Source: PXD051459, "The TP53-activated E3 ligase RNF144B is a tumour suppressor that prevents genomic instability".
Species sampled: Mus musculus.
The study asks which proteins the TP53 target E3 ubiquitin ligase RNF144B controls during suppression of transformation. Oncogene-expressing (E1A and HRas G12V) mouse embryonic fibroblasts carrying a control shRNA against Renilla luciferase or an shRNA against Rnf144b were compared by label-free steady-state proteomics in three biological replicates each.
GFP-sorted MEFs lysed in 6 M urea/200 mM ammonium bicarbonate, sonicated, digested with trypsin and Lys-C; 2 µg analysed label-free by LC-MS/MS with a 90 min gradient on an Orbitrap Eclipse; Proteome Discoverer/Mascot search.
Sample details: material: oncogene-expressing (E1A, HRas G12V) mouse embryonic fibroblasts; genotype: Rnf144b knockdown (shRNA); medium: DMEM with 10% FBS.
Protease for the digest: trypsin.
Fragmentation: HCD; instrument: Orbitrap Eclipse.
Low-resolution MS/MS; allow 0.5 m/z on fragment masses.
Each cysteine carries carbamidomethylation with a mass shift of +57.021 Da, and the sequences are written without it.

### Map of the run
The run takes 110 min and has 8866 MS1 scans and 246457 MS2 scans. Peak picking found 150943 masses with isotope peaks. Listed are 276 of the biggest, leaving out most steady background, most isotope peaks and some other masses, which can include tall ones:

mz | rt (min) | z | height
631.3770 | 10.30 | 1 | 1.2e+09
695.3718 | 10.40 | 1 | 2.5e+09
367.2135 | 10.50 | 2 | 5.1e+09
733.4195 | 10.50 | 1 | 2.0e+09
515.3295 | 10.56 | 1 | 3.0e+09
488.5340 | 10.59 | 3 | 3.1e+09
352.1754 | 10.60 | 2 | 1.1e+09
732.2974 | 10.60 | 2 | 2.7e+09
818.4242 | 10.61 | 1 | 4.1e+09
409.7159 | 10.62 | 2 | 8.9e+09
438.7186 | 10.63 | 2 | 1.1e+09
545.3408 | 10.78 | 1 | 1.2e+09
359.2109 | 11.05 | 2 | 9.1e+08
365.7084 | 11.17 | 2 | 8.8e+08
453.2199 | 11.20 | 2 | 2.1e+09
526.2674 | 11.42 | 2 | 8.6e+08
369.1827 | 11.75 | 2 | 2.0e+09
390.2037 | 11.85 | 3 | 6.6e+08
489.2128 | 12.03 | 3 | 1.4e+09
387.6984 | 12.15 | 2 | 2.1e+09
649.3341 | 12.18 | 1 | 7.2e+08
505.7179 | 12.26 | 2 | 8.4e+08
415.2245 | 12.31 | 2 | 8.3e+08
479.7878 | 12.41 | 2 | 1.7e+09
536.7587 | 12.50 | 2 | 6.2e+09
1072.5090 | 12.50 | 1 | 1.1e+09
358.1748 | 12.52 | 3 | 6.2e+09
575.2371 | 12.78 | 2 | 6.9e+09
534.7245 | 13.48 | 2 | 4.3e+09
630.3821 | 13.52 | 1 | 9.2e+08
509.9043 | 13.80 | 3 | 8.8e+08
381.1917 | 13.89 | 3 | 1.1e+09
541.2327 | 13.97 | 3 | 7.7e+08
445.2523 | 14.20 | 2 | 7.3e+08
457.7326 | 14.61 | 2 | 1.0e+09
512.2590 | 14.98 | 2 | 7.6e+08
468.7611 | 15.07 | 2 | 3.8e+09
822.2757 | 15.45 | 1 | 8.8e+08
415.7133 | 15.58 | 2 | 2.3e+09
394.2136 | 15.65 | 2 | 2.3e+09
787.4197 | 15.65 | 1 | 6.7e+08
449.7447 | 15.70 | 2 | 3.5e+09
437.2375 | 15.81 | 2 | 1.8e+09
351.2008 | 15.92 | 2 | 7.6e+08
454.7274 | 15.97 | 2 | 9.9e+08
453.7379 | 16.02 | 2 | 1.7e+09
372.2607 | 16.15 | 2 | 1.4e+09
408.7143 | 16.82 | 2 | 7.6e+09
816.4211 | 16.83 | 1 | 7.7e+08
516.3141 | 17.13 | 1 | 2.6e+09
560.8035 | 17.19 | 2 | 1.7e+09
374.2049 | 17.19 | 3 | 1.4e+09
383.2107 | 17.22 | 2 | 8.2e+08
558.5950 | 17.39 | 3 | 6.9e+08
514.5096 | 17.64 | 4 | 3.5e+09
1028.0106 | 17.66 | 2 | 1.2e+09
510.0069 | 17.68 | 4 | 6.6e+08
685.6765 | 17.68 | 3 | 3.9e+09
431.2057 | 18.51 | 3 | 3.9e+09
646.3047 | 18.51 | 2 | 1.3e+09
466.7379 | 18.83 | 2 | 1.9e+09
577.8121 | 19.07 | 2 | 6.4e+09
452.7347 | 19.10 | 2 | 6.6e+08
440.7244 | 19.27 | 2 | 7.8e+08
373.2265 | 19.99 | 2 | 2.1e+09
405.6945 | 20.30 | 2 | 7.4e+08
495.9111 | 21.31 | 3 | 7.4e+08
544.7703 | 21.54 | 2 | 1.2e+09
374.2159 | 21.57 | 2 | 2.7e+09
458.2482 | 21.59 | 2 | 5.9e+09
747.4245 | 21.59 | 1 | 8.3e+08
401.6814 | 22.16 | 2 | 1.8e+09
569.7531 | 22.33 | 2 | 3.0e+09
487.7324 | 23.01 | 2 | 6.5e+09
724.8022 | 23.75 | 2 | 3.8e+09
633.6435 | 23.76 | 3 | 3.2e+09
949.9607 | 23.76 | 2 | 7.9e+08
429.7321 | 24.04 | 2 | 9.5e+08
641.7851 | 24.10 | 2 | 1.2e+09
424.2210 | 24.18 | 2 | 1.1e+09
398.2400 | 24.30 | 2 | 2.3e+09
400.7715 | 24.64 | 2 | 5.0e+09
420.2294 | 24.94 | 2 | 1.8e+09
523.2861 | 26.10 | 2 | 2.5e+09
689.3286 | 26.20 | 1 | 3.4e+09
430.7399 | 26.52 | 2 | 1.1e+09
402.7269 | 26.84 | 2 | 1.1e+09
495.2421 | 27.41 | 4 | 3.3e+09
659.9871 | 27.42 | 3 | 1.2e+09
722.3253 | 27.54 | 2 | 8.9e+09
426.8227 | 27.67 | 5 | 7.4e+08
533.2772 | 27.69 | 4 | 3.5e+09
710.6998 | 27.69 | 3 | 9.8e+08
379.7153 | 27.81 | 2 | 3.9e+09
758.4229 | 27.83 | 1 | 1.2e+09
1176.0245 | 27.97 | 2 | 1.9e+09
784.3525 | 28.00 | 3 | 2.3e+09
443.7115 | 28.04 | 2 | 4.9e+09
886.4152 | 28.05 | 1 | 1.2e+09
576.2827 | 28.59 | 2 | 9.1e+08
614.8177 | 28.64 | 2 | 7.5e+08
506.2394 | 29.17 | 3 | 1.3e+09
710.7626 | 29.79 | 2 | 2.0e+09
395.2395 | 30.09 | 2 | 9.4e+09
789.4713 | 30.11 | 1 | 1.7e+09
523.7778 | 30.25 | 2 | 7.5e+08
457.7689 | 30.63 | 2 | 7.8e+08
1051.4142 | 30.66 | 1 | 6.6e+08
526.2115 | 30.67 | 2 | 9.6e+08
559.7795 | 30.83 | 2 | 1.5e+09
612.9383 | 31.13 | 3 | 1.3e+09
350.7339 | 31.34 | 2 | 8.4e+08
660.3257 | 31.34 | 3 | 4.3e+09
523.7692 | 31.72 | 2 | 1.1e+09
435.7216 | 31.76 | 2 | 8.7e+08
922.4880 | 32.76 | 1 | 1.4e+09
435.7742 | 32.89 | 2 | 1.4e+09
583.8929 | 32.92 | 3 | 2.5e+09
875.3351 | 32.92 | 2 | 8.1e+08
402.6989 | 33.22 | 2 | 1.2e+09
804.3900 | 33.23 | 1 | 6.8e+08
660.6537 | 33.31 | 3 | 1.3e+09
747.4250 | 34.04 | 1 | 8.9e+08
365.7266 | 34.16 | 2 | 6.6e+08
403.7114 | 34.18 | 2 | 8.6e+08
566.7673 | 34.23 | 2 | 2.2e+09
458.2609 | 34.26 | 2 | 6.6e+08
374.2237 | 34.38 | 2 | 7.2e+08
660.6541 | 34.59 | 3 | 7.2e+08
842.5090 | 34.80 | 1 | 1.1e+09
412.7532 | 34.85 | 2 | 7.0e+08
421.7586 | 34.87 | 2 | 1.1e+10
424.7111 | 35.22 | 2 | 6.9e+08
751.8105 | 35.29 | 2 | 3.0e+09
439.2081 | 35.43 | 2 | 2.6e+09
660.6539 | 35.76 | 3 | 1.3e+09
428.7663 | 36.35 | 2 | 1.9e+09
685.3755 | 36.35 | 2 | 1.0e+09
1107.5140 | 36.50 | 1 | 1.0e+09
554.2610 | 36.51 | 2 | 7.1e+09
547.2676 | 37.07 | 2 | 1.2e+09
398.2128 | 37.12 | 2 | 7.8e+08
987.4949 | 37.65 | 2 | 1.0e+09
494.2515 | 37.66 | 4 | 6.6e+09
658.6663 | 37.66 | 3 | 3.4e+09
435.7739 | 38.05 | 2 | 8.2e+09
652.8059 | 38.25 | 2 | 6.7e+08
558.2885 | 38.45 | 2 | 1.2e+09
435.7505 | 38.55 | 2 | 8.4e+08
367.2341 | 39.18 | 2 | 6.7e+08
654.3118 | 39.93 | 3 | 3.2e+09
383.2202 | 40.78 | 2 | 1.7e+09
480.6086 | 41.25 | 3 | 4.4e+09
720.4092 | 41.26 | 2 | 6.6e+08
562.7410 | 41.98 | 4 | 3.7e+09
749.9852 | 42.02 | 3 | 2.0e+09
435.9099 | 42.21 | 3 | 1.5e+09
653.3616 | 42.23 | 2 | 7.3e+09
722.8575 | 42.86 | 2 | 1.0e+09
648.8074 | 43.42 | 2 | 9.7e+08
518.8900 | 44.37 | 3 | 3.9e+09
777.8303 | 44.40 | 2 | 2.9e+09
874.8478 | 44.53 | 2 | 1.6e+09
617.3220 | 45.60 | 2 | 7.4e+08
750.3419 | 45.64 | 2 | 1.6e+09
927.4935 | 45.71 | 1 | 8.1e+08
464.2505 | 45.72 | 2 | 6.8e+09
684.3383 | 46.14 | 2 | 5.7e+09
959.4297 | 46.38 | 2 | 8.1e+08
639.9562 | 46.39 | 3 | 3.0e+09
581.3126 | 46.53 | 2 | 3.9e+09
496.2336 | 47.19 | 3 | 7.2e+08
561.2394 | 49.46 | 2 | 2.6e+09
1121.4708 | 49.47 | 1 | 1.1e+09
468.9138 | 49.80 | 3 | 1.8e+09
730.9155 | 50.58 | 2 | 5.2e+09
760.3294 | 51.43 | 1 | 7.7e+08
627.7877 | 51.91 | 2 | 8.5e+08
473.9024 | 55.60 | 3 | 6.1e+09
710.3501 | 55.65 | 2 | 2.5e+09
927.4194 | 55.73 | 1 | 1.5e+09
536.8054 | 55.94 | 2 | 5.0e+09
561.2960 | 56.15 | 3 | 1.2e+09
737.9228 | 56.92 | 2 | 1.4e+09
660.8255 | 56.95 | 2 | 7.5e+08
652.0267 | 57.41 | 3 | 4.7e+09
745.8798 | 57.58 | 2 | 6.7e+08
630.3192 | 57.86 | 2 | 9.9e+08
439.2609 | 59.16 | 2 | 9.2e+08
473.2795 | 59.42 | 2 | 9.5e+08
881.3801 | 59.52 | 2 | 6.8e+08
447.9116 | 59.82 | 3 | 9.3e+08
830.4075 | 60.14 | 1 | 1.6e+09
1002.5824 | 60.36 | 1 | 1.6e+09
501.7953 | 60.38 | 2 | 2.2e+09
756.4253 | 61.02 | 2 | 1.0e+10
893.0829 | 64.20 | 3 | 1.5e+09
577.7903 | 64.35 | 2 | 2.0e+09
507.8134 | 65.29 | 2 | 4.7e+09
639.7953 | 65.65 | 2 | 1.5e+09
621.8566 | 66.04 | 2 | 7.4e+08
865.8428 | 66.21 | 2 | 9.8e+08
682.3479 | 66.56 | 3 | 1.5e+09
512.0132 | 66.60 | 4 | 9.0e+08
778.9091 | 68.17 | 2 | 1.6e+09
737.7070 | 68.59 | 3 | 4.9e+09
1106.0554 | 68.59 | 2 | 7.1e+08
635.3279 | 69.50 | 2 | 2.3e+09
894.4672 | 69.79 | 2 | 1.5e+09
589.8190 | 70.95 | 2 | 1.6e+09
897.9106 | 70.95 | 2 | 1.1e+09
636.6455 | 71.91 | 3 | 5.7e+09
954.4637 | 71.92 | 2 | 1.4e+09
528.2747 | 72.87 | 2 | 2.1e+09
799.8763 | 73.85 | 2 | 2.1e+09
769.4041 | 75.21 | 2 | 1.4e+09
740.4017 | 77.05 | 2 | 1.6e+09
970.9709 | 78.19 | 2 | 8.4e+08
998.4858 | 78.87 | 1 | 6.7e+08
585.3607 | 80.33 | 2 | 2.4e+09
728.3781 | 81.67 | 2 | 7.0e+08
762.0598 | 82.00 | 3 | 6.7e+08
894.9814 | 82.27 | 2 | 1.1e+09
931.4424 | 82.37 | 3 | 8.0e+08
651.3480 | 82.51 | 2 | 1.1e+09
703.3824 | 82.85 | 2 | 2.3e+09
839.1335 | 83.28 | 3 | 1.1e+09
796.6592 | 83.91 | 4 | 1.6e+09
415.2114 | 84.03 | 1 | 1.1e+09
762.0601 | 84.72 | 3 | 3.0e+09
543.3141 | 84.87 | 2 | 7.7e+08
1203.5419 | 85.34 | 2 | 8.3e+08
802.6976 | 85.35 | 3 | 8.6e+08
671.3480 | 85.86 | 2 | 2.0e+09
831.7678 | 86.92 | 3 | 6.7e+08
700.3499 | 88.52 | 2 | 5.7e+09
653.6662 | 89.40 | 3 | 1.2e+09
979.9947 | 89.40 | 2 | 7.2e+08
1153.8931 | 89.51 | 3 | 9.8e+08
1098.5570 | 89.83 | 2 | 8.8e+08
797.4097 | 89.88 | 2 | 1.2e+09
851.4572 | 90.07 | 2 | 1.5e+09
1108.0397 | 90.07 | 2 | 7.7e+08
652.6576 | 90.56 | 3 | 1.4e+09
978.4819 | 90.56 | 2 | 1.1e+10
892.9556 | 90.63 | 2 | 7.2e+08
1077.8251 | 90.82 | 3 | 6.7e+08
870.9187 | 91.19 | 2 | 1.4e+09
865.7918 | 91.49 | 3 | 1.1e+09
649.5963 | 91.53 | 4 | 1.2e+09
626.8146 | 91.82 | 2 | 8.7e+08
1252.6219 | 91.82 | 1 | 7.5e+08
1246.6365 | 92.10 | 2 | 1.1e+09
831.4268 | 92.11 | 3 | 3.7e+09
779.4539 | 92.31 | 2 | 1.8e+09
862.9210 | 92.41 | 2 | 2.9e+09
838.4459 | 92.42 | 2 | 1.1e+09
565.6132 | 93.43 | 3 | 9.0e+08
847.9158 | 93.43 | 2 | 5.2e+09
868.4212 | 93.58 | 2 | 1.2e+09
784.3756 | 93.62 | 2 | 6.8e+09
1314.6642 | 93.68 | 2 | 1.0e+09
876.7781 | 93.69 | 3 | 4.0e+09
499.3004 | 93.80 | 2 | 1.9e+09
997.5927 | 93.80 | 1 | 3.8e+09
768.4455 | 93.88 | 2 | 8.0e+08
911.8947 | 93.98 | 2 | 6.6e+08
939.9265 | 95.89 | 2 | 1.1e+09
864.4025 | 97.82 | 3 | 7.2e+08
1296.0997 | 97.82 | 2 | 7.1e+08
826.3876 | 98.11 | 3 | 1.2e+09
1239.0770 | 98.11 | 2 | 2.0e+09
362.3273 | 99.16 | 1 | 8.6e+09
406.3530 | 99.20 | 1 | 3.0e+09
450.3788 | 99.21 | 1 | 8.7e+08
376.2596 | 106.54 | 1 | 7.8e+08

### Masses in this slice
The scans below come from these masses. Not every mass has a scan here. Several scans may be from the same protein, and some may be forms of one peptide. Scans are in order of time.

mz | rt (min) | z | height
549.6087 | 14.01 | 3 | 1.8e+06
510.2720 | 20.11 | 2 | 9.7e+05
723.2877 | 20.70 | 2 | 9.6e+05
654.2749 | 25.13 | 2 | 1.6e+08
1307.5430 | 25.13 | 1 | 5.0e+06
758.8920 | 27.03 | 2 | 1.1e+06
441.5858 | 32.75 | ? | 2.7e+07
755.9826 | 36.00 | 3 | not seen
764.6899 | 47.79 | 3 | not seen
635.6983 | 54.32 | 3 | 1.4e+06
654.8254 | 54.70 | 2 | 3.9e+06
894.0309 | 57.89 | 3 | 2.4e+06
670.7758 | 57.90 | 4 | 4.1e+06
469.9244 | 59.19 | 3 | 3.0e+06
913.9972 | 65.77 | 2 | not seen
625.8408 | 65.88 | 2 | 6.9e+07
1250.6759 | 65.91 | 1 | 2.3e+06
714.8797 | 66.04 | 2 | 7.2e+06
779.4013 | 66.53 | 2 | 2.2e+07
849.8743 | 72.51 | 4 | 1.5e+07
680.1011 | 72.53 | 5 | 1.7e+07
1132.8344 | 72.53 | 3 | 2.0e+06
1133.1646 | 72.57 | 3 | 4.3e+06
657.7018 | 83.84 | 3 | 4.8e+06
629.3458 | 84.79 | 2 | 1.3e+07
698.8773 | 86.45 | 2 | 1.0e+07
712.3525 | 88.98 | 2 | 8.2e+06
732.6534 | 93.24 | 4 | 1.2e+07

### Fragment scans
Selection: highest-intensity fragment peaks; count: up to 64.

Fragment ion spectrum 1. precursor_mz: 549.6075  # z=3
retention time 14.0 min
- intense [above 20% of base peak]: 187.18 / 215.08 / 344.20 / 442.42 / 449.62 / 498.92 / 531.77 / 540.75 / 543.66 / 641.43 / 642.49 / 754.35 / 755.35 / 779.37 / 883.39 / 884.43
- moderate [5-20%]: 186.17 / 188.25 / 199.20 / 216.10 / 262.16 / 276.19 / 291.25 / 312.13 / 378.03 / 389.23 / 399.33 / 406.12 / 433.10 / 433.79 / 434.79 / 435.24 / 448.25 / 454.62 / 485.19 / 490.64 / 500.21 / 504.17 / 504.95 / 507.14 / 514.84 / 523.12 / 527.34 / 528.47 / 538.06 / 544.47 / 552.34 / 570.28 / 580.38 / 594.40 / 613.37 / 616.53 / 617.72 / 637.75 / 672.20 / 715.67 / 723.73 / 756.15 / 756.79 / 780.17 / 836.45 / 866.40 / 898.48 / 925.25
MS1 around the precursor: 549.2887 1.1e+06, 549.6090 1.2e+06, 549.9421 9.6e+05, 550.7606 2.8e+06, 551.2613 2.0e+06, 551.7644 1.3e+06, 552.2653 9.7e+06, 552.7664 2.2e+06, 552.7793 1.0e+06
Peptide matches:
1. RTAPGSANLGQSTN[Deamidated]GSK - fairly confident
Ions assigned: y3 291.25 | y4 406.12 | y5 507.14 | y6 594.40 | y8 779.37 | b6 570.28 | b7 641.43 | b8 755.35 | b10 925.25 | b11 2+ 527.34 | b6-H2O 552.34 | precursor-H2O 3+ 543.66 | b7 13C 642.49 | b8 13C 756.15 | y8 13C 780.17

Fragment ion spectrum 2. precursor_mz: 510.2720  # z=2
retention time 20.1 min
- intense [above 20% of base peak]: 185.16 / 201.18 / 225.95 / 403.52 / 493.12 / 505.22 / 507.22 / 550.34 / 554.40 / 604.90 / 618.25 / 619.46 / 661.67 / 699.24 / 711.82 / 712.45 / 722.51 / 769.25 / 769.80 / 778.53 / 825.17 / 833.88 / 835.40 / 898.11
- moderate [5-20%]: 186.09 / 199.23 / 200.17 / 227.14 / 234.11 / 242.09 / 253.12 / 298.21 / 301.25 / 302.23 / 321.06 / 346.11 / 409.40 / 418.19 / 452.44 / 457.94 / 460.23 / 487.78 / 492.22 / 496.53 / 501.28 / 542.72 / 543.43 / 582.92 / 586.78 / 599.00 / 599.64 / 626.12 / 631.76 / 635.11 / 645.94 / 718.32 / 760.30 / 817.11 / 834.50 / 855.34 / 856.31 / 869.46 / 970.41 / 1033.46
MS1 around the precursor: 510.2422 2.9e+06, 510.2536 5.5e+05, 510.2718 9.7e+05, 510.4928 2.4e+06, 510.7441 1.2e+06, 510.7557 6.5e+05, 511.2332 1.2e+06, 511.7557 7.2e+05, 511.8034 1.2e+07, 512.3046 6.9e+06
Peptide matches:
1. ALLSQSASDK - fairly confident
Ions assigned: y5 507.22 | y6 635.11 | y7 722.51 | y8 835.40 | y8 2+ 418.19 | b2 185.16 | b3 298.21 | y6-NH3 618.25 | b9-H2O 855.34 | precursor-H2O 2+ 501.28

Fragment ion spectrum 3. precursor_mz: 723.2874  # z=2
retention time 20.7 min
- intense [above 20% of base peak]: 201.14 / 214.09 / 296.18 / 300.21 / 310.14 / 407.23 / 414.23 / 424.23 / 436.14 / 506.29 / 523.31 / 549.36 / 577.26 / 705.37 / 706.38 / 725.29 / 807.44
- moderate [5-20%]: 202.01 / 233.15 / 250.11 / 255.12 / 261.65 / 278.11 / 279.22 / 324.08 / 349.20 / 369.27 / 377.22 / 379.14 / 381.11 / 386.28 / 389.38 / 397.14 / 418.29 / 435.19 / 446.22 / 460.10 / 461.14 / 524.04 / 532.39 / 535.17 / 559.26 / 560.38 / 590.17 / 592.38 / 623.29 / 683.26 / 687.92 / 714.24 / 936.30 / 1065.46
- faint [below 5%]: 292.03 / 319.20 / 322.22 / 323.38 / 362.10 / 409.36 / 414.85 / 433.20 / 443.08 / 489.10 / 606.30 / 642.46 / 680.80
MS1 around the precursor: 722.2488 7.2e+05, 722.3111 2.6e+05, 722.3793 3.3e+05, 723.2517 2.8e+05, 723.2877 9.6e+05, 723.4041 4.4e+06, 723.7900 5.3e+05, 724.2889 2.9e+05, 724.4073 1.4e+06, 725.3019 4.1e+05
Peptide matches:
1. CYGEESNAVCEK - leaning
Ions assigned: y3 436.14 | y4 535.17 | y5 606.30 | y7 807.44 | y8 936.30 | y9 1065.46 | b2 324.08 | b3 381.11 | a2 296.18 | precursor-H2O 2+ 714.24

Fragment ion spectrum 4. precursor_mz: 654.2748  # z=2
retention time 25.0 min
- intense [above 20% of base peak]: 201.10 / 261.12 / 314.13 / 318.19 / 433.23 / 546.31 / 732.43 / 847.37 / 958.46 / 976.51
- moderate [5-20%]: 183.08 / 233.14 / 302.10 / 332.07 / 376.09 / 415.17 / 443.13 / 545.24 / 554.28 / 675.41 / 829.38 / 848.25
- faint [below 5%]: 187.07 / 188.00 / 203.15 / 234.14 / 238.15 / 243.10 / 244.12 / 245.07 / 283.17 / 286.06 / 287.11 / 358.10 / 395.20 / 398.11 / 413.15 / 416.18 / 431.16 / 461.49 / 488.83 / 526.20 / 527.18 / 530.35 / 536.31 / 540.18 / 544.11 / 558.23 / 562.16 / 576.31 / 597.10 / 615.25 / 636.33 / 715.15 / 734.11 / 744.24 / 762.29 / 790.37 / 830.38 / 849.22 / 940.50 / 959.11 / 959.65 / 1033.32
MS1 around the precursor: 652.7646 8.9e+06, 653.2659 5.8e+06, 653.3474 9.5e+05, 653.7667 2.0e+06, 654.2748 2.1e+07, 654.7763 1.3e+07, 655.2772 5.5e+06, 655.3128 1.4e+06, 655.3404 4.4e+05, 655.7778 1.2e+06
Peptide matches:
1. EAMEDGEIDGNK - confident
Ions assigned: y2 261.12 | y3 318.19 | y4 433.23 | y5 546.31 | y6 675.41 | y7 732.43 | y8 847.37 | y9 976.51 | y10 2+ 554.28 | b2 201.10 | b3 332.07 | b5 576.31 | b7 762.29 | y2-H2O 243.10 | y2-NH3 244.12 | y8-H2O 829.38 | y9-H2O 958.46 | b2-H2O 183.08 | b3-H2O 314.13 | b4-H2O 443.13 | b5-H2O 558.23 | b6-H2O 615.25 | b7-H2O 744.24 | y8 13C 848.25

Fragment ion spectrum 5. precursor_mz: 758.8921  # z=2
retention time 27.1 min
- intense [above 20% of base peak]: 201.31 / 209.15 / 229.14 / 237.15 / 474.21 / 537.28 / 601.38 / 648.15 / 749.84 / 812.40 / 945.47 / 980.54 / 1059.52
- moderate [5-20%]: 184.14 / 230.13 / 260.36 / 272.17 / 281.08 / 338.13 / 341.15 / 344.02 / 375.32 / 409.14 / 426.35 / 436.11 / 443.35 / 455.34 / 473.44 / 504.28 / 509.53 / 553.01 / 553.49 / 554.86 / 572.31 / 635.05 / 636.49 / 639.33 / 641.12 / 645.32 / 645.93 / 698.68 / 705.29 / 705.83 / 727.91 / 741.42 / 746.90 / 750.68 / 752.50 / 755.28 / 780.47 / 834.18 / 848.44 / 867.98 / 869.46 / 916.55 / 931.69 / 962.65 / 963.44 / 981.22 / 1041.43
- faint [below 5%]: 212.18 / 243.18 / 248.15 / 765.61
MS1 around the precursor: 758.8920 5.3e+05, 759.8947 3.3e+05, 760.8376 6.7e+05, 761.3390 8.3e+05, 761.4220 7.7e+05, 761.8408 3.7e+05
Peptide matches:
1. HVTAQPAPNPEDLK - confident
Ions assigned: y2 260.36 | y3 375.32 | y4 504.28 | y5 601.38 | y7 812.40 | y9 980.54 | y10 2+ 554.86 | b2 237.15 | b3 338.13 | b4 409.14 | b5 537.28 | b7 705.29 | b9 916.55 | y2-NH3 243.18 | y9-NH3 963.44 | a2 209.15 | precursor-H2O 2+ 749.84

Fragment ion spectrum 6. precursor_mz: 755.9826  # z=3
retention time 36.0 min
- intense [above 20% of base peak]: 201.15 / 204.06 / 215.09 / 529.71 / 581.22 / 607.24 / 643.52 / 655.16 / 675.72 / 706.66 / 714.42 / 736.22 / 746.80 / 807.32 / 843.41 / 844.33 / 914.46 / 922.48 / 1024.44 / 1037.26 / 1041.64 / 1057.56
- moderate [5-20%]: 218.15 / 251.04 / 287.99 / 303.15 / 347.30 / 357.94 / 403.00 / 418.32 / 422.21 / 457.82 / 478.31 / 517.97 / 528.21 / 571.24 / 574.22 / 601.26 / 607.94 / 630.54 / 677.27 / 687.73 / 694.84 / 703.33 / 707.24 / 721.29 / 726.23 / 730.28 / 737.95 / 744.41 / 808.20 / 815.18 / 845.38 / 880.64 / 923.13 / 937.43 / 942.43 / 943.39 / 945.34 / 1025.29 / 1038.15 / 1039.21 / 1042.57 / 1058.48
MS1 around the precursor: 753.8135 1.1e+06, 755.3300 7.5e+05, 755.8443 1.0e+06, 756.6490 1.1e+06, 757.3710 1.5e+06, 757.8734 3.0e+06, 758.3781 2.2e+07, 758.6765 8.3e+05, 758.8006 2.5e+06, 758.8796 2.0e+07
Peptide matches:
1. LEREN[Deamidated]AEVDGDDDAEEMEAK - fairly confident
Ions assigned: y2 218.15 | y3 347.30 | y4 478.31 | y5 607.24 | y6 736.22 | y7 807.32 | y8 922.48 | y9 1037.26 | b4 528.21 | b5 643.52 | b6 714.42 | b6 2+ 357.94 | b7 843.41 | b7 2+ 422.21 | b8 942.43 | b9 1057.56 | b13 2+ 730.28 | y2-NH3 201.15 | a2 215.09 | y7 13C 808.20 | b7 13C 844.33 | b8 13C 943.39 | y9 13C 1038.15 | b9 13C 1058.48

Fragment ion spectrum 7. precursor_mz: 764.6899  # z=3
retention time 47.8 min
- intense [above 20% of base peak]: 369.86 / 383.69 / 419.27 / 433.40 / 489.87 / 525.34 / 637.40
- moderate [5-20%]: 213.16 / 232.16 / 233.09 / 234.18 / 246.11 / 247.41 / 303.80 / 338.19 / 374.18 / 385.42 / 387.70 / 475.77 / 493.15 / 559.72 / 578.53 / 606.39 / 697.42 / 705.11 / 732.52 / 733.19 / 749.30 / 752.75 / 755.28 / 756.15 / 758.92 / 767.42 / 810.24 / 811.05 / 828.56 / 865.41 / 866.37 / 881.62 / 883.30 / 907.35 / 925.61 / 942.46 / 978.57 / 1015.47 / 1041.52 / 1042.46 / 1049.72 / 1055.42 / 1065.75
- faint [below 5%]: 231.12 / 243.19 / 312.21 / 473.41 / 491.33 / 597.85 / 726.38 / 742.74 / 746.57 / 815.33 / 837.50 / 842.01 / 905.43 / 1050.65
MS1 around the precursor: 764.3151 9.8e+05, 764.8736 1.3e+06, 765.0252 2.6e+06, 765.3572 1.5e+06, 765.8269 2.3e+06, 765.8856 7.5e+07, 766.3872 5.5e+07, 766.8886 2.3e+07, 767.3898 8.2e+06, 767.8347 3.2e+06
Peptide matches:
1. RQAHLCVLASN[Deamidated]CDEPMYVK - fairly confident
Ions assigned: y2 246.11 | y5 637.40 | y7 881.62 | y8 1041.52 | b4 493.15 | b4 2+ 247.41 | b5 606.39 | b5 2+ 303.80 | b7 865.41 | b7 2+ 433.40 | b8 978.57 | b8 2+ 489.87 | b9 1049.72 | b9 2+ 525.34 | b14 2+ 828.56 | b16 2+ 942.46 | b3-H2O 338.19 | b6 2+ or y6 2+ 383.69 | b7 13C 866.37 | y8 13C 1042.46 | b9 13C 1050.65

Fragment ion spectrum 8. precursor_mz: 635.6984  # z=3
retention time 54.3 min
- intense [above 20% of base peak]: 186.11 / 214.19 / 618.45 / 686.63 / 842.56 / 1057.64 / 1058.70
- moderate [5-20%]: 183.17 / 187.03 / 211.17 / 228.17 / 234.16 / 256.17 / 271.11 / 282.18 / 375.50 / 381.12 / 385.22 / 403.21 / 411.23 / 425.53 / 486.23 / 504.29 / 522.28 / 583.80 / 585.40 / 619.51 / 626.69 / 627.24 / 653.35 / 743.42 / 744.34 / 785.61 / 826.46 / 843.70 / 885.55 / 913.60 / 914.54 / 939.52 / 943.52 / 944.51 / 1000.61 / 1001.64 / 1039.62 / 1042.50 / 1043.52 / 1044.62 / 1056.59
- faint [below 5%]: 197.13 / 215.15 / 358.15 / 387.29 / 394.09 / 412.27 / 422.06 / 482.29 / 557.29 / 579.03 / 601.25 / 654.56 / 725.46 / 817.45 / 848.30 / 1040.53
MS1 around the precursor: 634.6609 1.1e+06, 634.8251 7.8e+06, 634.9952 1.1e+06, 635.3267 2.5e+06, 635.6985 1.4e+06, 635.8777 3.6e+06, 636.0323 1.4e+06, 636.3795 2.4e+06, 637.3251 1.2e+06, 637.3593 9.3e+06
Peptide matches:
1. PIAVGSQPVLTVGTTHISK - confident
Ions assigned: y2 234.16 | y5 585.40 | y6 686.63 | y7 743.42 | y8 842.56 | y9 943.52 | y10 1056.59 | b2 211.17 | b3 282.18 | b7 653.35 | b9 2+ 425.53 | y10-NH3 1039.62 | a2 183.17 | y7 13C 744.34 | y8 13C 843.70 | y9 13C 944.51 | y10-NH3 13C 1040.53

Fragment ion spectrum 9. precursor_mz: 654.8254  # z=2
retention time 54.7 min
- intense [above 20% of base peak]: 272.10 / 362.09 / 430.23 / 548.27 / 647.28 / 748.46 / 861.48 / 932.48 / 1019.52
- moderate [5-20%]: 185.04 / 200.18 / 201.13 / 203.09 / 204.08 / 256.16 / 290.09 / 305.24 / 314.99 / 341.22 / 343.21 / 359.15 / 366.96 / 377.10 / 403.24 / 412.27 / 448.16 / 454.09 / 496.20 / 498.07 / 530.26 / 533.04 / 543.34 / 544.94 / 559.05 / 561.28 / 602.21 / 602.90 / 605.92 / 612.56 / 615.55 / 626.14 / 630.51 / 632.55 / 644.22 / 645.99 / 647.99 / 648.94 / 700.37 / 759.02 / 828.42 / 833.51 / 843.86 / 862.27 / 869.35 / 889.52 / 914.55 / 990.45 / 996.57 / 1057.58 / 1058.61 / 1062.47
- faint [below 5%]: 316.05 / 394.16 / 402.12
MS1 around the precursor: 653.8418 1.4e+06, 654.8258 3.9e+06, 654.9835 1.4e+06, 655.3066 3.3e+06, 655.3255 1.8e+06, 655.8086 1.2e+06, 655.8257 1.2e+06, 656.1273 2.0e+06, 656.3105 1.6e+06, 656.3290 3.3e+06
Peptide matches:
1. SSDSALTVWGTGK - confident
Ions assigned: y2 204.08 | y3 305.24 | y4 362.09 | y5 548.27 | y6 647.28 | y7 748.46 | y8 861.48 | y9 932.48 | y10 1019.52 | b3 290.09 | b4 377.10 | b5 448.16 | b6 561.28 | y5-H2O 530.26 | y9-H2O 914.55 | b3-H2O 272.10 | b4-H2O 359.15 | b5-H2O 430.23 | b7-H2O 644.22 | precursor-H2O 2+ 645.99

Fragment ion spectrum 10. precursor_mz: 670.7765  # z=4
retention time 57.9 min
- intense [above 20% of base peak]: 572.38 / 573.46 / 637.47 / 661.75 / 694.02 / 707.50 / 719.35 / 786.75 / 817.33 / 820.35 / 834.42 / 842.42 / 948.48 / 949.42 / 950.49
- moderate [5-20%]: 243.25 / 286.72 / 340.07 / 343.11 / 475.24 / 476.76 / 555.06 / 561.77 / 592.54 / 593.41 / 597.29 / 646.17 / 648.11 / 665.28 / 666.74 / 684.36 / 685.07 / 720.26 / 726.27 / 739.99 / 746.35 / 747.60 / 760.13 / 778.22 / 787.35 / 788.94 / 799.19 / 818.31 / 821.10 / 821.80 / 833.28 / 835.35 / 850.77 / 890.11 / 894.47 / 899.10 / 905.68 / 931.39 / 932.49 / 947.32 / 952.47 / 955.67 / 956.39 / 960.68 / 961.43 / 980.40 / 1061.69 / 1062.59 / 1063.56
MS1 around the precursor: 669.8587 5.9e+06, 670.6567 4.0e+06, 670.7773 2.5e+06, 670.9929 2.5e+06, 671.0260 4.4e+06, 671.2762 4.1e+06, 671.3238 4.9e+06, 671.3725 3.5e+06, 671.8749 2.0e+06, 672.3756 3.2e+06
Peptide matches:
1. DHSPCYGYQWLSEEHQDAYHSA - confident
Ions assigned: y11 2+ 637.47 | y12 2+ 694.02 | y13 2+ 786.75 | y14 2+ 850.77 | b3 340.07 | b5 597.29 | b6 760.13 | b7 817.33 | b8 980.40 | b9 2+ 555.06 | b10 2+ 648.11 | b7 13C 818.31

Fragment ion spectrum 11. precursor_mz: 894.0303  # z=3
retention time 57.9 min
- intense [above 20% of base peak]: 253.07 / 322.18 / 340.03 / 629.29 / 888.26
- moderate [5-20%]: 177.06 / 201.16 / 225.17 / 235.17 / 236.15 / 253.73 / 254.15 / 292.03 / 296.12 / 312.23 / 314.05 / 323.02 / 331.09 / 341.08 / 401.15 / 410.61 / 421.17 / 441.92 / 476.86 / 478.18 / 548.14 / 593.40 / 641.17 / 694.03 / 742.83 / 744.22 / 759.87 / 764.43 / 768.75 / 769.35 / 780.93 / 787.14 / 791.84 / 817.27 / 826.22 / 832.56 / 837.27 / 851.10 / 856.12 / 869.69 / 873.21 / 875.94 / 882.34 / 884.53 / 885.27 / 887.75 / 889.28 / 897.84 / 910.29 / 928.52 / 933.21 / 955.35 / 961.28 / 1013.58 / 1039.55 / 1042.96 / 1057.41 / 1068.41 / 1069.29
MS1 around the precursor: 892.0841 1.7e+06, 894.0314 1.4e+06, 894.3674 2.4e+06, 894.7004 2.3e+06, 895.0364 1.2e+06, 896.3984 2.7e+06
Peptide matches:
1. DHSPCYGYQWLSEEHQDAYHSA - confident
Ions assigned: y2 177.06 | y3 314.05 | y5 548.14 | y8 928.52 | y9 1057.41 | y16 2+ 961.28 | b2 253.07 | b3 340.03 | b7 817.27 | y3-H2O 296.12 | y8-H2O 910.29 | b3-H2O 322.18 | a2 225.17 | precursor-H2O 3+ 888.26

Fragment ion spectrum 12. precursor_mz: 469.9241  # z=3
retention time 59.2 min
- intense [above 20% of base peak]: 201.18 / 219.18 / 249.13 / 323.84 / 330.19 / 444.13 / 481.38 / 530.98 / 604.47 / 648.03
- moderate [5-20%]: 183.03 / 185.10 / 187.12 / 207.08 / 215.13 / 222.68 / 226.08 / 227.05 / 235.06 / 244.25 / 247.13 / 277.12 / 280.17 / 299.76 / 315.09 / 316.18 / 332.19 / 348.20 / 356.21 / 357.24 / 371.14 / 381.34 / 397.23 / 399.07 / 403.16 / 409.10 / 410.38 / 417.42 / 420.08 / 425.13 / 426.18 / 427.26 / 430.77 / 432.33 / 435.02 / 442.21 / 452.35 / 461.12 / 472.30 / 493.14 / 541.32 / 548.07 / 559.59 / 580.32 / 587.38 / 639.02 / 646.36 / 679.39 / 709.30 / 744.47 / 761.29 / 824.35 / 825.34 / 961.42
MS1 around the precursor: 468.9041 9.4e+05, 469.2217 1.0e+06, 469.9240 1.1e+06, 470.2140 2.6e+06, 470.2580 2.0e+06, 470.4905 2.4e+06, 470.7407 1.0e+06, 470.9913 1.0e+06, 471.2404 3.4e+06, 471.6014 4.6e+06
Peptide matches:
1. LSFVTVDSN[Deamidated]LRR - fairly confident
Ions assigned: y3 444.13 | y3 2+ 222.68 | y4 2+ 280.17 | y5 646.36 | y6 761.29 | y6 2+ 381.34 | y7 2+ 430.77 | y8 961.42 | y8 2+ 481.38 | y9 2+ 530.98 | y10 2+ 604.47 | y10 3+ 403.16 | y11 2+ 648.03 | y11 3+ 432.33 | b2 201.18 | b3 348.20 | b5 548.07 | b8 2+ 425.13 | y4-H2O 541.32 | b2-H2O 183.03 | b3-H2O 330.19 | y5 2+ or b6 2+ 323.84

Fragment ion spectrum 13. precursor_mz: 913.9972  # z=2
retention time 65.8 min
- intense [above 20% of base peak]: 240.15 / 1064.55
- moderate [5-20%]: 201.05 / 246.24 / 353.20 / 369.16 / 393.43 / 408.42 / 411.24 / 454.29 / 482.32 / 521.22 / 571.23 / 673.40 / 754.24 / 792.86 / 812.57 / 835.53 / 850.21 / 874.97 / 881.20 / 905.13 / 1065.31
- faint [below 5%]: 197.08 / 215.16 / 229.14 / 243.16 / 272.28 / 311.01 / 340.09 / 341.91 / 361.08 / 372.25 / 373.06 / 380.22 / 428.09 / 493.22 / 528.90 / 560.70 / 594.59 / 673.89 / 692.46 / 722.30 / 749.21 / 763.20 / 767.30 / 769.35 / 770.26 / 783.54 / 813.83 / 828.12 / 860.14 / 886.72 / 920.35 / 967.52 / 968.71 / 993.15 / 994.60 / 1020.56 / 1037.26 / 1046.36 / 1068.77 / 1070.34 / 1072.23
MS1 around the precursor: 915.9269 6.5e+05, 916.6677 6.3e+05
Peptide matches:
1. EIPAAPALPPTPTPTPEK - confident
Ions assigned: y5 571.23 | y7 769.35 | y9 967.52 | y10 1064.55 | y13 2+ 673.40 | b2 243.16 | b4 411.24 | b5 482.32 | a2 215.16 | a5 454.29

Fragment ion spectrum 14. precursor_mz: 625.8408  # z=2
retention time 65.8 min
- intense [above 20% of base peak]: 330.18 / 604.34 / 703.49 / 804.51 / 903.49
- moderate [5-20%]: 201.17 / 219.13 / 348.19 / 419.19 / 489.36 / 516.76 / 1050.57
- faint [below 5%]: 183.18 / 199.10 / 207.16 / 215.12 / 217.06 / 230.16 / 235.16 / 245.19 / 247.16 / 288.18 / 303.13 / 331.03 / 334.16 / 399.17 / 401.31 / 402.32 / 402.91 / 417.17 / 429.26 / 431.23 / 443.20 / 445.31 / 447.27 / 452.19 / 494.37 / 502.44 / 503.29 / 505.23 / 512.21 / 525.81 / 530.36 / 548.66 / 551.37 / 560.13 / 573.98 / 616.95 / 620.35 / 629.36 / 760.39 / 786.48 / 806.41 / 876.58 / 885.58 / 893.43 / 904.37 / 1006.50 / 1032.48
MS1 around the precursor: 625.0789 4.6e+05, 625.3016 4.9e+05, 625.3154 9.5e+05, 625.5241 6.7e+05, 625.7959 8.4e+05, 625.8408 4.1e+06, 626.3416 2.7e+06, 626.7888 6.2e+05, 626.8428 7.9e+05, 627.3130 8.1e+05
Compared with scan 12, the neutral mass is about 157.08 Da lighter. The peaks in common include that scan's b2 and b3. Moved by the same mass: that scan's y5 to 489.36 (y4 here), y6 to 604.34 (y5 here), y8 to 804.51 (y7 here).
Peptide matches:
1. LSFVTVDSNLR - confident
Ions assigned: y3 402.32 | y4 489.36 | y5 604.34 | y6 703.49 | y7 804.51 | y8 903.49 | y9 1050.57 | b2 201.17 | b3 348.19 | b4 447.27 | y7-H2O 786.48 | y8-H2O 885.58 | y9-H2O 2+ 516.76 | b3-H2O 330.18 | b5-H2O 530.36 | a4 419.19 | precursor-H2O 2+ 616.95 | y8 13C 904.37

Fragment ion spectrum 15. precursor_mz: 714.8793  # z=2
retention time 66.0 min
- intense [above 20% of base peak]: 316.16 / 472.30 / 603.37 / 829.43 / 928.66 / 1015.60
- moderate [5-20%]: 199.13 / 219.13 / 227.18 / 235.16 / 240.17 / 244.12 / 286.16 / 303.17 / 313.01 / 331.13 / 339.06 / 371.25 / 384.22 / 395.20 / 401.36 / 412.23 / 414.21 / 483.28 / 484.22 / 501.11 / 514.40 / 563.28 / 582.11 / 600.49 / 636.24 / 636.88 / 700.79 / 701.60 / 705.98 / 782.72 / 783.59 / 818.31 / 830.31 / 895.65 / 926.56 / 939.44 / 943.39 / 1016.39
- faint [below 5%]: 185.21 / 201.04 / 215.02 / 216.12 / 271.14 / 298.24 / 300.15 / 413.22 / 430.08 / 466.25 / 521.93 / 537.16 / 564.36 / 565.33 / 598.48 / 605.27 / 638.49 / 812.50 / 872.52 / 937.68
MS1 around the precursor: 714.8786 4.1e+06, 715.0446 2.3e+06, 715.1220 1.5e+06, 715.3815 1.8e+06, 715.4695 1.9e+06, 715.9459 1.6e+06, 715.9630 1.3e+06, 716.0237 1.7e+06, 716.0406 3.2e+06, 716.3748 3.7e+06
Peptide matches:
1. AVDQSVLLMRPEA - confident
Ions assigned: y2 219.13 | y3 316.16 | y4 472.30 | y5 603.37 | y7 829.43 | y8 928.66 | y9 1015.60 | b3 286.16 | b4 414.21 | b5 501.11 | y2-H2O 201.04 | y3-H2O 298.24 | y7-NH3 812.50 | b5-H2O 483.28 | b9-H2O 939.44 | precursor-H2O 2+ 705.98 | y7 13C 830.31

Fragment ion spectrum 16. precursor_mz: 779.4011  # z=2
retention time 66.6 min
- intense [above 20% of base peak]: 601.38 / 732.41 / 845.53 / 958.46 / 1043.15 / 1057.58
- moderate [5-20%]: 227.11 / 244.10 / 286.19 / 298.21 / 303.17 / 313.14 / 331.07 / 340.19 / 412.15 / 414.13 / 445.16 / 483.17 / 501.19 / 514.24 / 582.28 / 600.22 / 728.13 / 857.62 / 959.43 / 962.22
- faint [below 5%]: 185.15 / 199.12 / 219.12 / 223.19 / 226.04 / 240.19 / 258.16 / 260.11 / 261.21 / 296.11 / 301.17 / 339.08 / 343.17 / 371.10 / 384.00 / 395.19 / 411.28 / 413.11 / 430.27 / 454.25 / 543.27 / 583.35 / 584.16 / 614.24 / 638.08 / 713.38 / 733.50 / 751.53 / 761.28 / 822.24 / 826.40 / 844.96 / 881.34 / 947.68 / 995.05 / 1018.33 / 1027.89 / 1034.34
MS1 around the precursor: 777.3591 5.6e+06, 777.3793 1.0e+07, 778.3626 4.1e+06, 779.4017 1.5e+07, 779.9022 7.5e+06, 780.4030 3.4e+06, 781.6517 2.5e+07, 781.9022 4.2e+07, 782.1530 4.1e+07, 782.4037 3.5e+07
Compared with scan 15, this peptide measures about 129.04 Da heavier. The peaks in common include scan 15's b3, b4 and b5. Shifted by that mass: that scan's y3 to 445.16 (y4 here), y4 to 601.38 (y5 here), y5 to 732.41 (y6 here), y7 to 958.46 (y8 here), y8 to 1057.58 (y9 here).
Peptide matches:
1. AVDQSVLLMRPEAE - confident
Ions assigned: y2 219.12 | y4 445.16 | y5 601.38 | y6 732.41 | y7 845.53 | y8 958.46 | y9 1057.58 | b3 286.19 | b4 414.13 | b5 501.19 | b6 600.22 | b7 713.38 | b8 826.40 | y5-NH3 584.16 | b5-H2O 483.17 | b6-H2O 582.28 | a3 258.16 | y6 13C 733.50 | y8 13C 959.43

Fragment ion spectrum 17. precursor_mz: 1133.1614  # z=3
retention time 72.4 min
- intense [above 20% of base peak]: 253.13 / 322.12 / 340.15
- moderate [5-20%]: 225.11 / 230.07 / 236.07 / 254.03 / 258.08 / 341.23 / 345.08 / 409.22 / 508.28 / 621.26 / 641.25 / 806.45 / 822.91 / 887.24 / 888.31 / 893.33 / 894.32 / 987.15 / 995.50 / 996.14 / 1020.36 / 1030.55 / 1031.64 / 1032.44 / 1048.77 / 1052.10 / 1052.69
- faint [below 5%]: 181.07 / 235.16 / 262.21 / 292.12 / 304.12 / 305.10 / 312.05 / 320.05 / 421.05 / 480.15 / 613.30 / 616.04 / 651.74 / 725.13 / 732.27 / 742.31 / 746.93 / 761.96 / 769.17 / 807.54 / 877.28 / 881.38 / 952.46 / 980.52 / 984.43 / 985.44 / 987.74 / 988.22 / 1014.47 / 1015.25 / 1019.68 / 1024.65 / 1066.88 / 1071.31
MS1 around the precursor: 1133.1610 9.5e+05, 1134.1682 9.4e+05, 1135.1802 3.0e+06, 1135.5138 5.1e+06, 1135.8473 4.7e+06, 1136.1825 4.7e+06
Peptide matches:
1. DHSPCYGYQWLSEEHQDAYHSANLVFSR at M+1 - leaning
Ions assigned: y2 262.21 | y3 409.22 | y4 508.28 | y7 806.45 | y9 1030.55 | y14 2+ 822.91 | y15 2+ 887.24 | y17 2+ 995.50 | y18 2+ 1052.10 | y26 3+ 1048.77 | b2 253.13 | b3 340.15 | b17 2+ 1066.88 | b2-H2O 235.16 | b3-H2O 322.12 | b6-H2O 742.31 | a2 225.11 | a3 312.05 | a6 732.27 | y7 13C 807.54 | y9 13C 1031.64

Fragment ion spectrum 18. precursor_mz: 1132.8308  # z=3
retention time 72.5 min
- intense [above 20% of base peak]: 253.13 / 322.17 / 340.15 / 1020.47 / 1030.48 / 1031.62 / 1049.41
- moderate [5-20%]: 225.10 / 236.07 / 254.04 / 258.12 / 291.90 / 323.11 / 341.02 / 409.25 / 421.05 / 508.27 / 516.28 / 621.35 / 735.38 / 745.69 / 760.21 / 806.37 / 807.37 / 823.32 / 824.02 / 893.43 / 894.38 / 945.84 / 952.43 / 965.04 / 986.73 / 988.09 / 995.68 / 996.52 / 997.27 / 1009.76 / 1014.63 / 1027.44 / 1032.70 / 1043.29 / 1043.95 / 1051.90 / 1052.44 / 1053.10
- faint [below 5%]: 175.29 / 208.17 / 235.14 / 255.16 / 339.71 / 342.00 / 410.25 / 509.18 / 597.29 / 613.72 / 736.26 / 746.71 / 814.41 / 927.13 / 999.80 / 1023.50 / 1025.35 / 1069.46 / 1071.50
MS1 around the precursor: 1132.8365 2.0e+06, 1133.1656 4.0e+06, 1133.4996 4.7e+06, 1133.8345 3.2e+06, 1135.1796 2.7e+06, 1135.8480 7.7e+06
Against scan 10, the neutral mass is about 716.39 Da heavier. Recurring here: scan 10's b3 and b6. Shifted by that mass, divided by the ion's charge: that scan's y11 2+ to 995.68 (y17 2+ here), y12 2+ to 1052.44 (y18 2+ here).
Peptide matches:
1. DHSPCYGYQWLSEEHQDAYHSANLVFSR - confident
Ions assigned: y3 409.25 | y4 508.27 | y5 621.35 | y6 735.38 | y7 806.37 | y8 893.43 | y9 1030.48 | y14 2+ 823.32 | y17 2+ 995.68 | y18 2+ 1052.44 | b2 253.13 | b3 340.15 | b6 760.21 | b2-H2O 235.14 | b2-NH3 236.07 | b3-H2O 322.17 | a2 225.10 | y3 13C 410.25 | y6 13C 736.26 | y8 13C 894.38

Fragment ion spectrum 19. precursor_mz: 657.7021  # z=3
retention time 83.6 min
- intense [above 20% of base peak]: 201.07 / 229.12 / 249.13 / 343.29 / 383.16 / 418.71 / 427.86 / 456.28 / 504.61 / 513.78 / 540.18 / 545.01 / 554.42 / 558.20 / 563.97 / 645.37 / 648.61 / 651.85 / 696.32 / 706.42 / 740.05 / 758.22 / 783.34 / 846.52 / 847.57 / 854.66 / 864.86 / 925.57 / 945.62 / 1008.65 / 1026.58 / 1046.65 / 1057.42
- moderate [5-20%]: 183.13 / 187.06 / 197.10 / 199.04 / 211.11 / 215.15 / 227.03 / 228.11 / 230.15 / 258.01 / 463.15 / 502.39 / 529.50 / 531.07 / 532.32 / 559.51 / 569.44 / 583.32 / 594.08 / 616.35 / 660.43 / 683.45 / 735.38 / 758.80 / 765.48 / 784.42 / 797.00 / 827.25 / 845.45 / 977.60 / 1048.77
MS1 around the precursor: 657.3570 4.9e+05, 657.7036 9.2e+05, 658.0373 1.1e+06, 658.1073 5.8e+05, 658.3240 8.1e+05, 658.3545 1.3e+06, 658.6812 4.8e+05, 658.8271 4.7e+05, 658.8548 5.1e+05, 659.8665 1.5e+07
Peptide matches:
1. RPEAELSAATVYNLLPVK - confident
Ions assigned: y3 343.29 | y4 456.28 | y5 569.44 | y6 683.45 | y7 846.52 | y8 945.62 | y9 1046.65 | y10 2+ 559.51 | b3 383.16 | b5 583.32 | b6 696.32 | b7 783.34 | b8 2+ 427.86 | b9 925.57 | b10 1026.58 | b10 2+ 513.78 | b11-H2O 2+ 554.42 | b16-H2O 2+ 854.66 | precursor-H2O 3+ 651.85 | b7 13C 784.42 | y7 13C 847.57

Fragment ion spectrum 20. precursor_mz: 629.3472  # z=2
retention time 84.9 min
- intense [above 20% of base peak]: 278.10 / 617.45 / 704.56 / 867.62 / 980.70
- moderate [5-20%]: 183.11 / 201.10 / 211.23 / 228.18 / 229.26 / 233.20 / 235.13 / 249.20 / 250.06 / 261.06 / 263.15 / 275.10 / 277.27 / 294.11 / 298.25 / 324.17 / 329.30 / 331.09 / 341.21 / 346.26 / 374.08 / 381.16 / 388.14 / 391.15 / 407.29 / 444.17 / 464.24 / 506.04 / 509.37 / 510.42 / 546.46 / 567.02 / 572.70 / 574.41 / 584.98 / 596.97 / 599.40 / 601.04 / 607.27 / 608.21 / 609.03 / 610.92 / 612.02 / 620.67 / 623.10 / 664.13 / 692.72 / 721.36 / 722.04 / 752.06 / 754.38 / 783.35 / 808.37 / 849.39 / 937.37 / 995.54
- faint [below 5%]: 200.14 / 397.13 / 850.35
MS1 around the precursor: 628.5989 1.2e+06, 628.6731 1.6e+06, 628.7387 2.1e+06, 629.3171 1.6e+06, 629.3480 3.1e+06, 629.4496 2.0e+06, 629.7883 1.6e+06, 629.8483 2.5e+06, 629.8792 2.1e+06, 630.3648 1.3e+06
Peptide matches:
1. YNIYSPLLFK - confident
Ions assigned: y2 294.11 | y3 407.29 | y5 617.45 | y6 704.56 | y7 867.62 | y8 980.70 | b2 278.10 | b3 391.15 | y2-NH3 277.27 | b2-NH3 261.06 | b6-NH3 721.36 | a2 250.06

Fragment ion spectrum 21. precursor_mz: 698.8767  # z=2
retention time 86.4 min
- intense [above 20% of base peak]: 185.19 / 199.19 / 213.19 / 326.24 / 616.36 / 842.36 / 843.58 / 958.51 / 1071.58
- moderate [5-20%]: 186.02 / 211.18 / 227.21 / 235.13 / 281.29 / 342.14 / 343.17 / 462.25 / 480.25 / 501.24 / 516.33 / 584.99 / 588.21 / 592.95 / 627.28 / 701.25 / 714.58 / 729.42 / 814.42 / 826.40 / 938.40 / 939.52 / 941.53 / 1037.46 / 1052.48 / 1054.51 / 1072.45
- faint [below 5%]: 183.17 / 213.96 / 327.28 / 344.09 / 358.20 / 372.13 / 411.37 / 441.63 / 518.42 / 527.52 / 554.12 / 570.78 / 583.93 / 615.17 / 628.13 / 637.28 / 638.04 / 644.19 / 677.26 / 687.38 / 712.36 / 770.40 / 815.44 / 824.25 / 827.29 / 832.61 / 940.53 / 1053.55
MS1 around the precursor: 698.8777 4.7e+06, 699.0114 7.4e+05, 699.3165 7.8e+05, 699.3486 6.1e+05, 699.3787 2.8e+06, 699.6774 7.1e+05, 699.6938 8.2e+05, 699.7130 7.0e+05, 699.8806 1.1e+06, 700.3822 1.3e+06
Peptide matches:
1. IVLLDESFHPLN - confident
Ions assigned: y3 343.17 | y4 480.25 | y5 627.28 | y6 714.58 | y8 958.51 | y9 1071.58 | y10 2+ 592.95 | b2 213.19 | b3 326.24 | b7 770.40 | b9 1054.51 | y4-H2O 462.25 | y7-NH3 826.40 | y8-NH3 941.53 | a2 185.19 | a4 411.37 | y7-NH3 13C 827.29 | y9 13C 1072.45

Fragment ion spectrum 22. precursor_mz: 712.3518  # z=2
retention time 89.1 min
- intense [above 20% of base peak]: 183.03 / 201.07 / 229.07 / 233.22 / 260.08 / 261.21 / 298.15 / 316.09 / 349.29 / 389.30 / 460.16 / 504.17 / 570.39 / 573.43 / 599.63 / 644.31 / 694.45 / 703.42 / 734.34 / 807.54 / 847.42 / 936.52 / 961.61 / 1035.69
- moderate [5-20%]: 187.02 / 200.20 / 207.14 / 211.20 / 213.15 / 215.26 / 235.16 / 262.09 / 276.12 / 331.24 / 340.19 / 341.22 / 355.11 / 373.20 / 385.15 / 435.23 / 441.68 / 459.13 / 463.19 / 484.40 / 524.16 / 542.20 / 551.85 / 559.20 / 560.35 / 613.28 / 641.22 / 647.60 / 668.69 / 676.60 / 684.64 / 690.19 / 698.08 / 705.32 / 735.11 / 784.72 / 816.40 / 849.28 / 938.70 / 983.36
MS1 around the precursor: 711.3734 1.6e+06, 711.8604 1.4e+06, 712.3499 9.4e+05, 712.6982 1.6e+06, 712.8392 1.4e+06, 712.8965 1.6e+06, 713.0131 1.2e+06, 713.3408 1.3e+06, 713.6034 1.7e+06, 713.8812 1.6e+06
Peptide matches:
1. N[Deamidated]LSFNITEDELK - confident
Ions assigned: y2 260.08 | y3 389.30 | y4 504.17 | y6 734.34 | y7 847.42 | y8 961.61 | b2 229.07 | b3 316.09 | b4 463.19 | b6 690.19 | b2-H2O 211.20 | b3-H2O 298.15 | b5-H2O 559.20 | b5-NH3 560.35 | a2 201.07 | a4 435.23 | precursor-H2O 2+ 703.42

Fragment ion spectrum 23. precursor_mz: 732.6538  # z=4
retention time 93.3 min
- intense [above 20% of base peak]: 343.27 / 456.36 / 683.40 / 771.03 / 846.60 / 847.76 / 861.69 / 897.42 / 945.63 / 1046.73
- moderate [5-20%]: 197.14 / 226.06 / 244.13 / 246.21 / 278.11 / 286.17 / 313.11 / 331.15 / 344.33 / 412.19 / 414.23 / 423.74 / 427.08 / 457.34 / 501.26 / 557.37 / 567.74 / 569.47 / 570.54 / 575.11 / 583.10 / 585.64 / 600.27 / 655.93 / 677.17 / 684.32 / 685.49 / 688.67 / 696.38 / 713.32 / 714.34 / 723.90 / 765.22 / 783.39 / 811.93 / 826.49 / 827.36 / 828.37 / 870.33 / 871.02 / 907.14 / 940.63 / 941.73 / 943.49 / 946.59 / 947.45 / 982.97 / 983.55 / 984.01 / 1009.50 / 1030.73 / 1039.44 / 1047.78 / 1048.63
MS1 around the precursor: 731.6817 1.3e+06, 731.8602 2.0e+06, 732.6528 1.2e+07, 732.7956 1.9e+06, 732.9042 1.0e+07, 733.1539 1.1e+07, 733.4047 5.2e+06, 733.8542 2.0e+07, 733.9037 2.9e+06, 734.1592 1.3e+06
Relative to scan 19, the neutral mass is about 956.50 Da heavier. Recurring here: scan 19's y3, y4, y5, y6, y7, y8 and y9.
Peptide matches:
1. AVDQSVLLMRPEAELSAATVYNLLPVK - confident
Ions assigned: y2 246.21 | y3 343.27 | y4 456.36 | y5 569.47 | y6 683.40 | y7 846.60 | y8 945.63 | y9 1046.73 | b3 286.17 | b4 414.23 | b5 501.26 | b6 600.27 | b7 713.32 | b8 826.49 | b10 2+ 557.37 | b7-NH3 696.38 | b16-H2O 2+ 861.69 | y4 13C 457.34 | y6 13C 684.32 | y7 13C 847.76 | y8 13C 946.59 | y9 13C 1047.78

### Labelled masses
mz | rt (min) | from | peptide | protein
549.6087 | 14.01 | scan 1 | RTAPGSANLGQSTN[Deamidated]GSK | UPF0711 protein C18orf21 homolog (Q5XFZ0)
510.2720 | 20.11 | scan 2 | ALLSQSASDK | UPF0711 protein C18orf21 homolog (Q5XFZ0)
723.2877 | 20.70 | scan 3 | CYGEESNAVCEK (uncertain) | A2M of Bos taurus, a contaminant, if the peptide is right
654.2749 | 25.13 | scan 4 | EAMEDGEIDGNK | Ncl
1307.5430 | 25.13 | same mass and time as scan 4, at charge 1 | EAMEDGEIDGNK | Ncl
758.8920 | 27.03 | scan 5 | HVTAQPAPNPEDLK | A2M of Bos taurus, a contaminant
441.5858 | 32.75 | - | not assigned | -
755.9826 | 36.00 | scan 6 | LEREN[Deamidated]AEVDGDDDAEEMEAK | Eif2s1
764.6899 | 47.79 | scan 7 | RQAHLCVLASN[Deamidated]CDEPMYVK | Rps12
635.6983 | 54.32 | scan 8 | PIAVGSQPVLTVGTTHISK | Erlec1
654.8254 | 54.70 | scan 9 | SSDSALTVWGTGK | Gfus
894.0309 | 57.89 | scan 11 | DHSPCYGYQWLSEEHQDAYHSA | A2M of Bos taurus, a contaminant
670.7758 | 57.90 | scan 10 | DHSPCYGYQWLSEEHQDAYHSA | A2M of Bos taurus, a contaminant
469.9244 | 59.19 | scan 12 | LSFVTVDSN[Deamidated]LRR | A2M of Bos taurus, a contaminant
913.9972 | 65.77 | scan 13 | EIPAAPALPPTPTPTPEK | Prrc2a
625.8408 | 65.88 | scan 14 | LSFVTVDSNLR | A2M of Bos taurus, a contaminant
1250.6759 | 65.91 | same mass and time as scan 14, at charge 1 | LSFVTVDSNLR | A2M of Bos taurus, a contaminant
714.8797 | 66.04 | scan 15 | AVDQSVLLMRPEA | A2M of Bos taurus, a contaminant
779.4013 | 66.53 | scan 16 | AVDQSVLLMRPEAE | A2M of Bos taurus, a contaminant
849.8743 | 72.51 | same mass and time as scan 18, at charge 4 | DHSPCYGYQWLSEEHQDAYHSANLVFSR | A2M of Bos taurus, a contaminant
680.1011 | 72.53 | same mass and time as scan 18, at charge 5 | DHSPCYGYQWLSEEHQDAYHSANLVFSR | A2M of Bos taurus, a contaminant
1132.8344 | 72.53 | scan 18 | DHSPCYGYQWLSEEHQDAYHSANLVFSR | A2M of Bos taurus, a contaminant
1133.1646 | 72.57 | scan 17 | DHSPCYGYQWLSEEHQDAYHSANLVFSR at M+1 (uncertain) | A2M of Bos taurus, a contaminant, if the peptide is right
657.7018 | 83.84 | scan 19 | RPEAELSAATVYNLLPVK | A2M of Bos taurus, a contaminant
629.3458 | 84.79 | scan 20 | YNIYSPLLFK | Elp4
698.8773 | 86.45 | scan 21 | IVLLDESFHPLN | A2M of Bos taurus, a contaminant
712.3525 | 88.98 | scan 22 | N[Deamidated]LSFNITEDELK | Ncl
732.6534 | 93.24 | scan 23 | AVDQSVLLMRPEAELSAATVYNLLPVK | A2M of Bos taurus, a contaminant

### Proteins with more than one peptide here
- Scans 1 and 2: 2 peptides of UPF0711 protein C18orf21 homolog (Q5XFZ0). These scans cover residues 142-158 and 195-204 of its 217 residues.
- Scans 4 and 22: 2 peptides of Nucleolin (Ncl, P09405). These scans cover residues 401-412 and 625-636 of its 707 residues.
- Scans 5, 10, 11, 12, 14, 15, 16, 18, 19, 21 and 23: 10 peptides of Alpha-2-macroglobulin (A2M, Q7SIH1, Bos taurus), a common contaminant. These scans cover residues 148-159, 350-361, 427-454, 599-625 and 1253-1266 of its 1510 residues. Scans 3 and 17 may belong here too.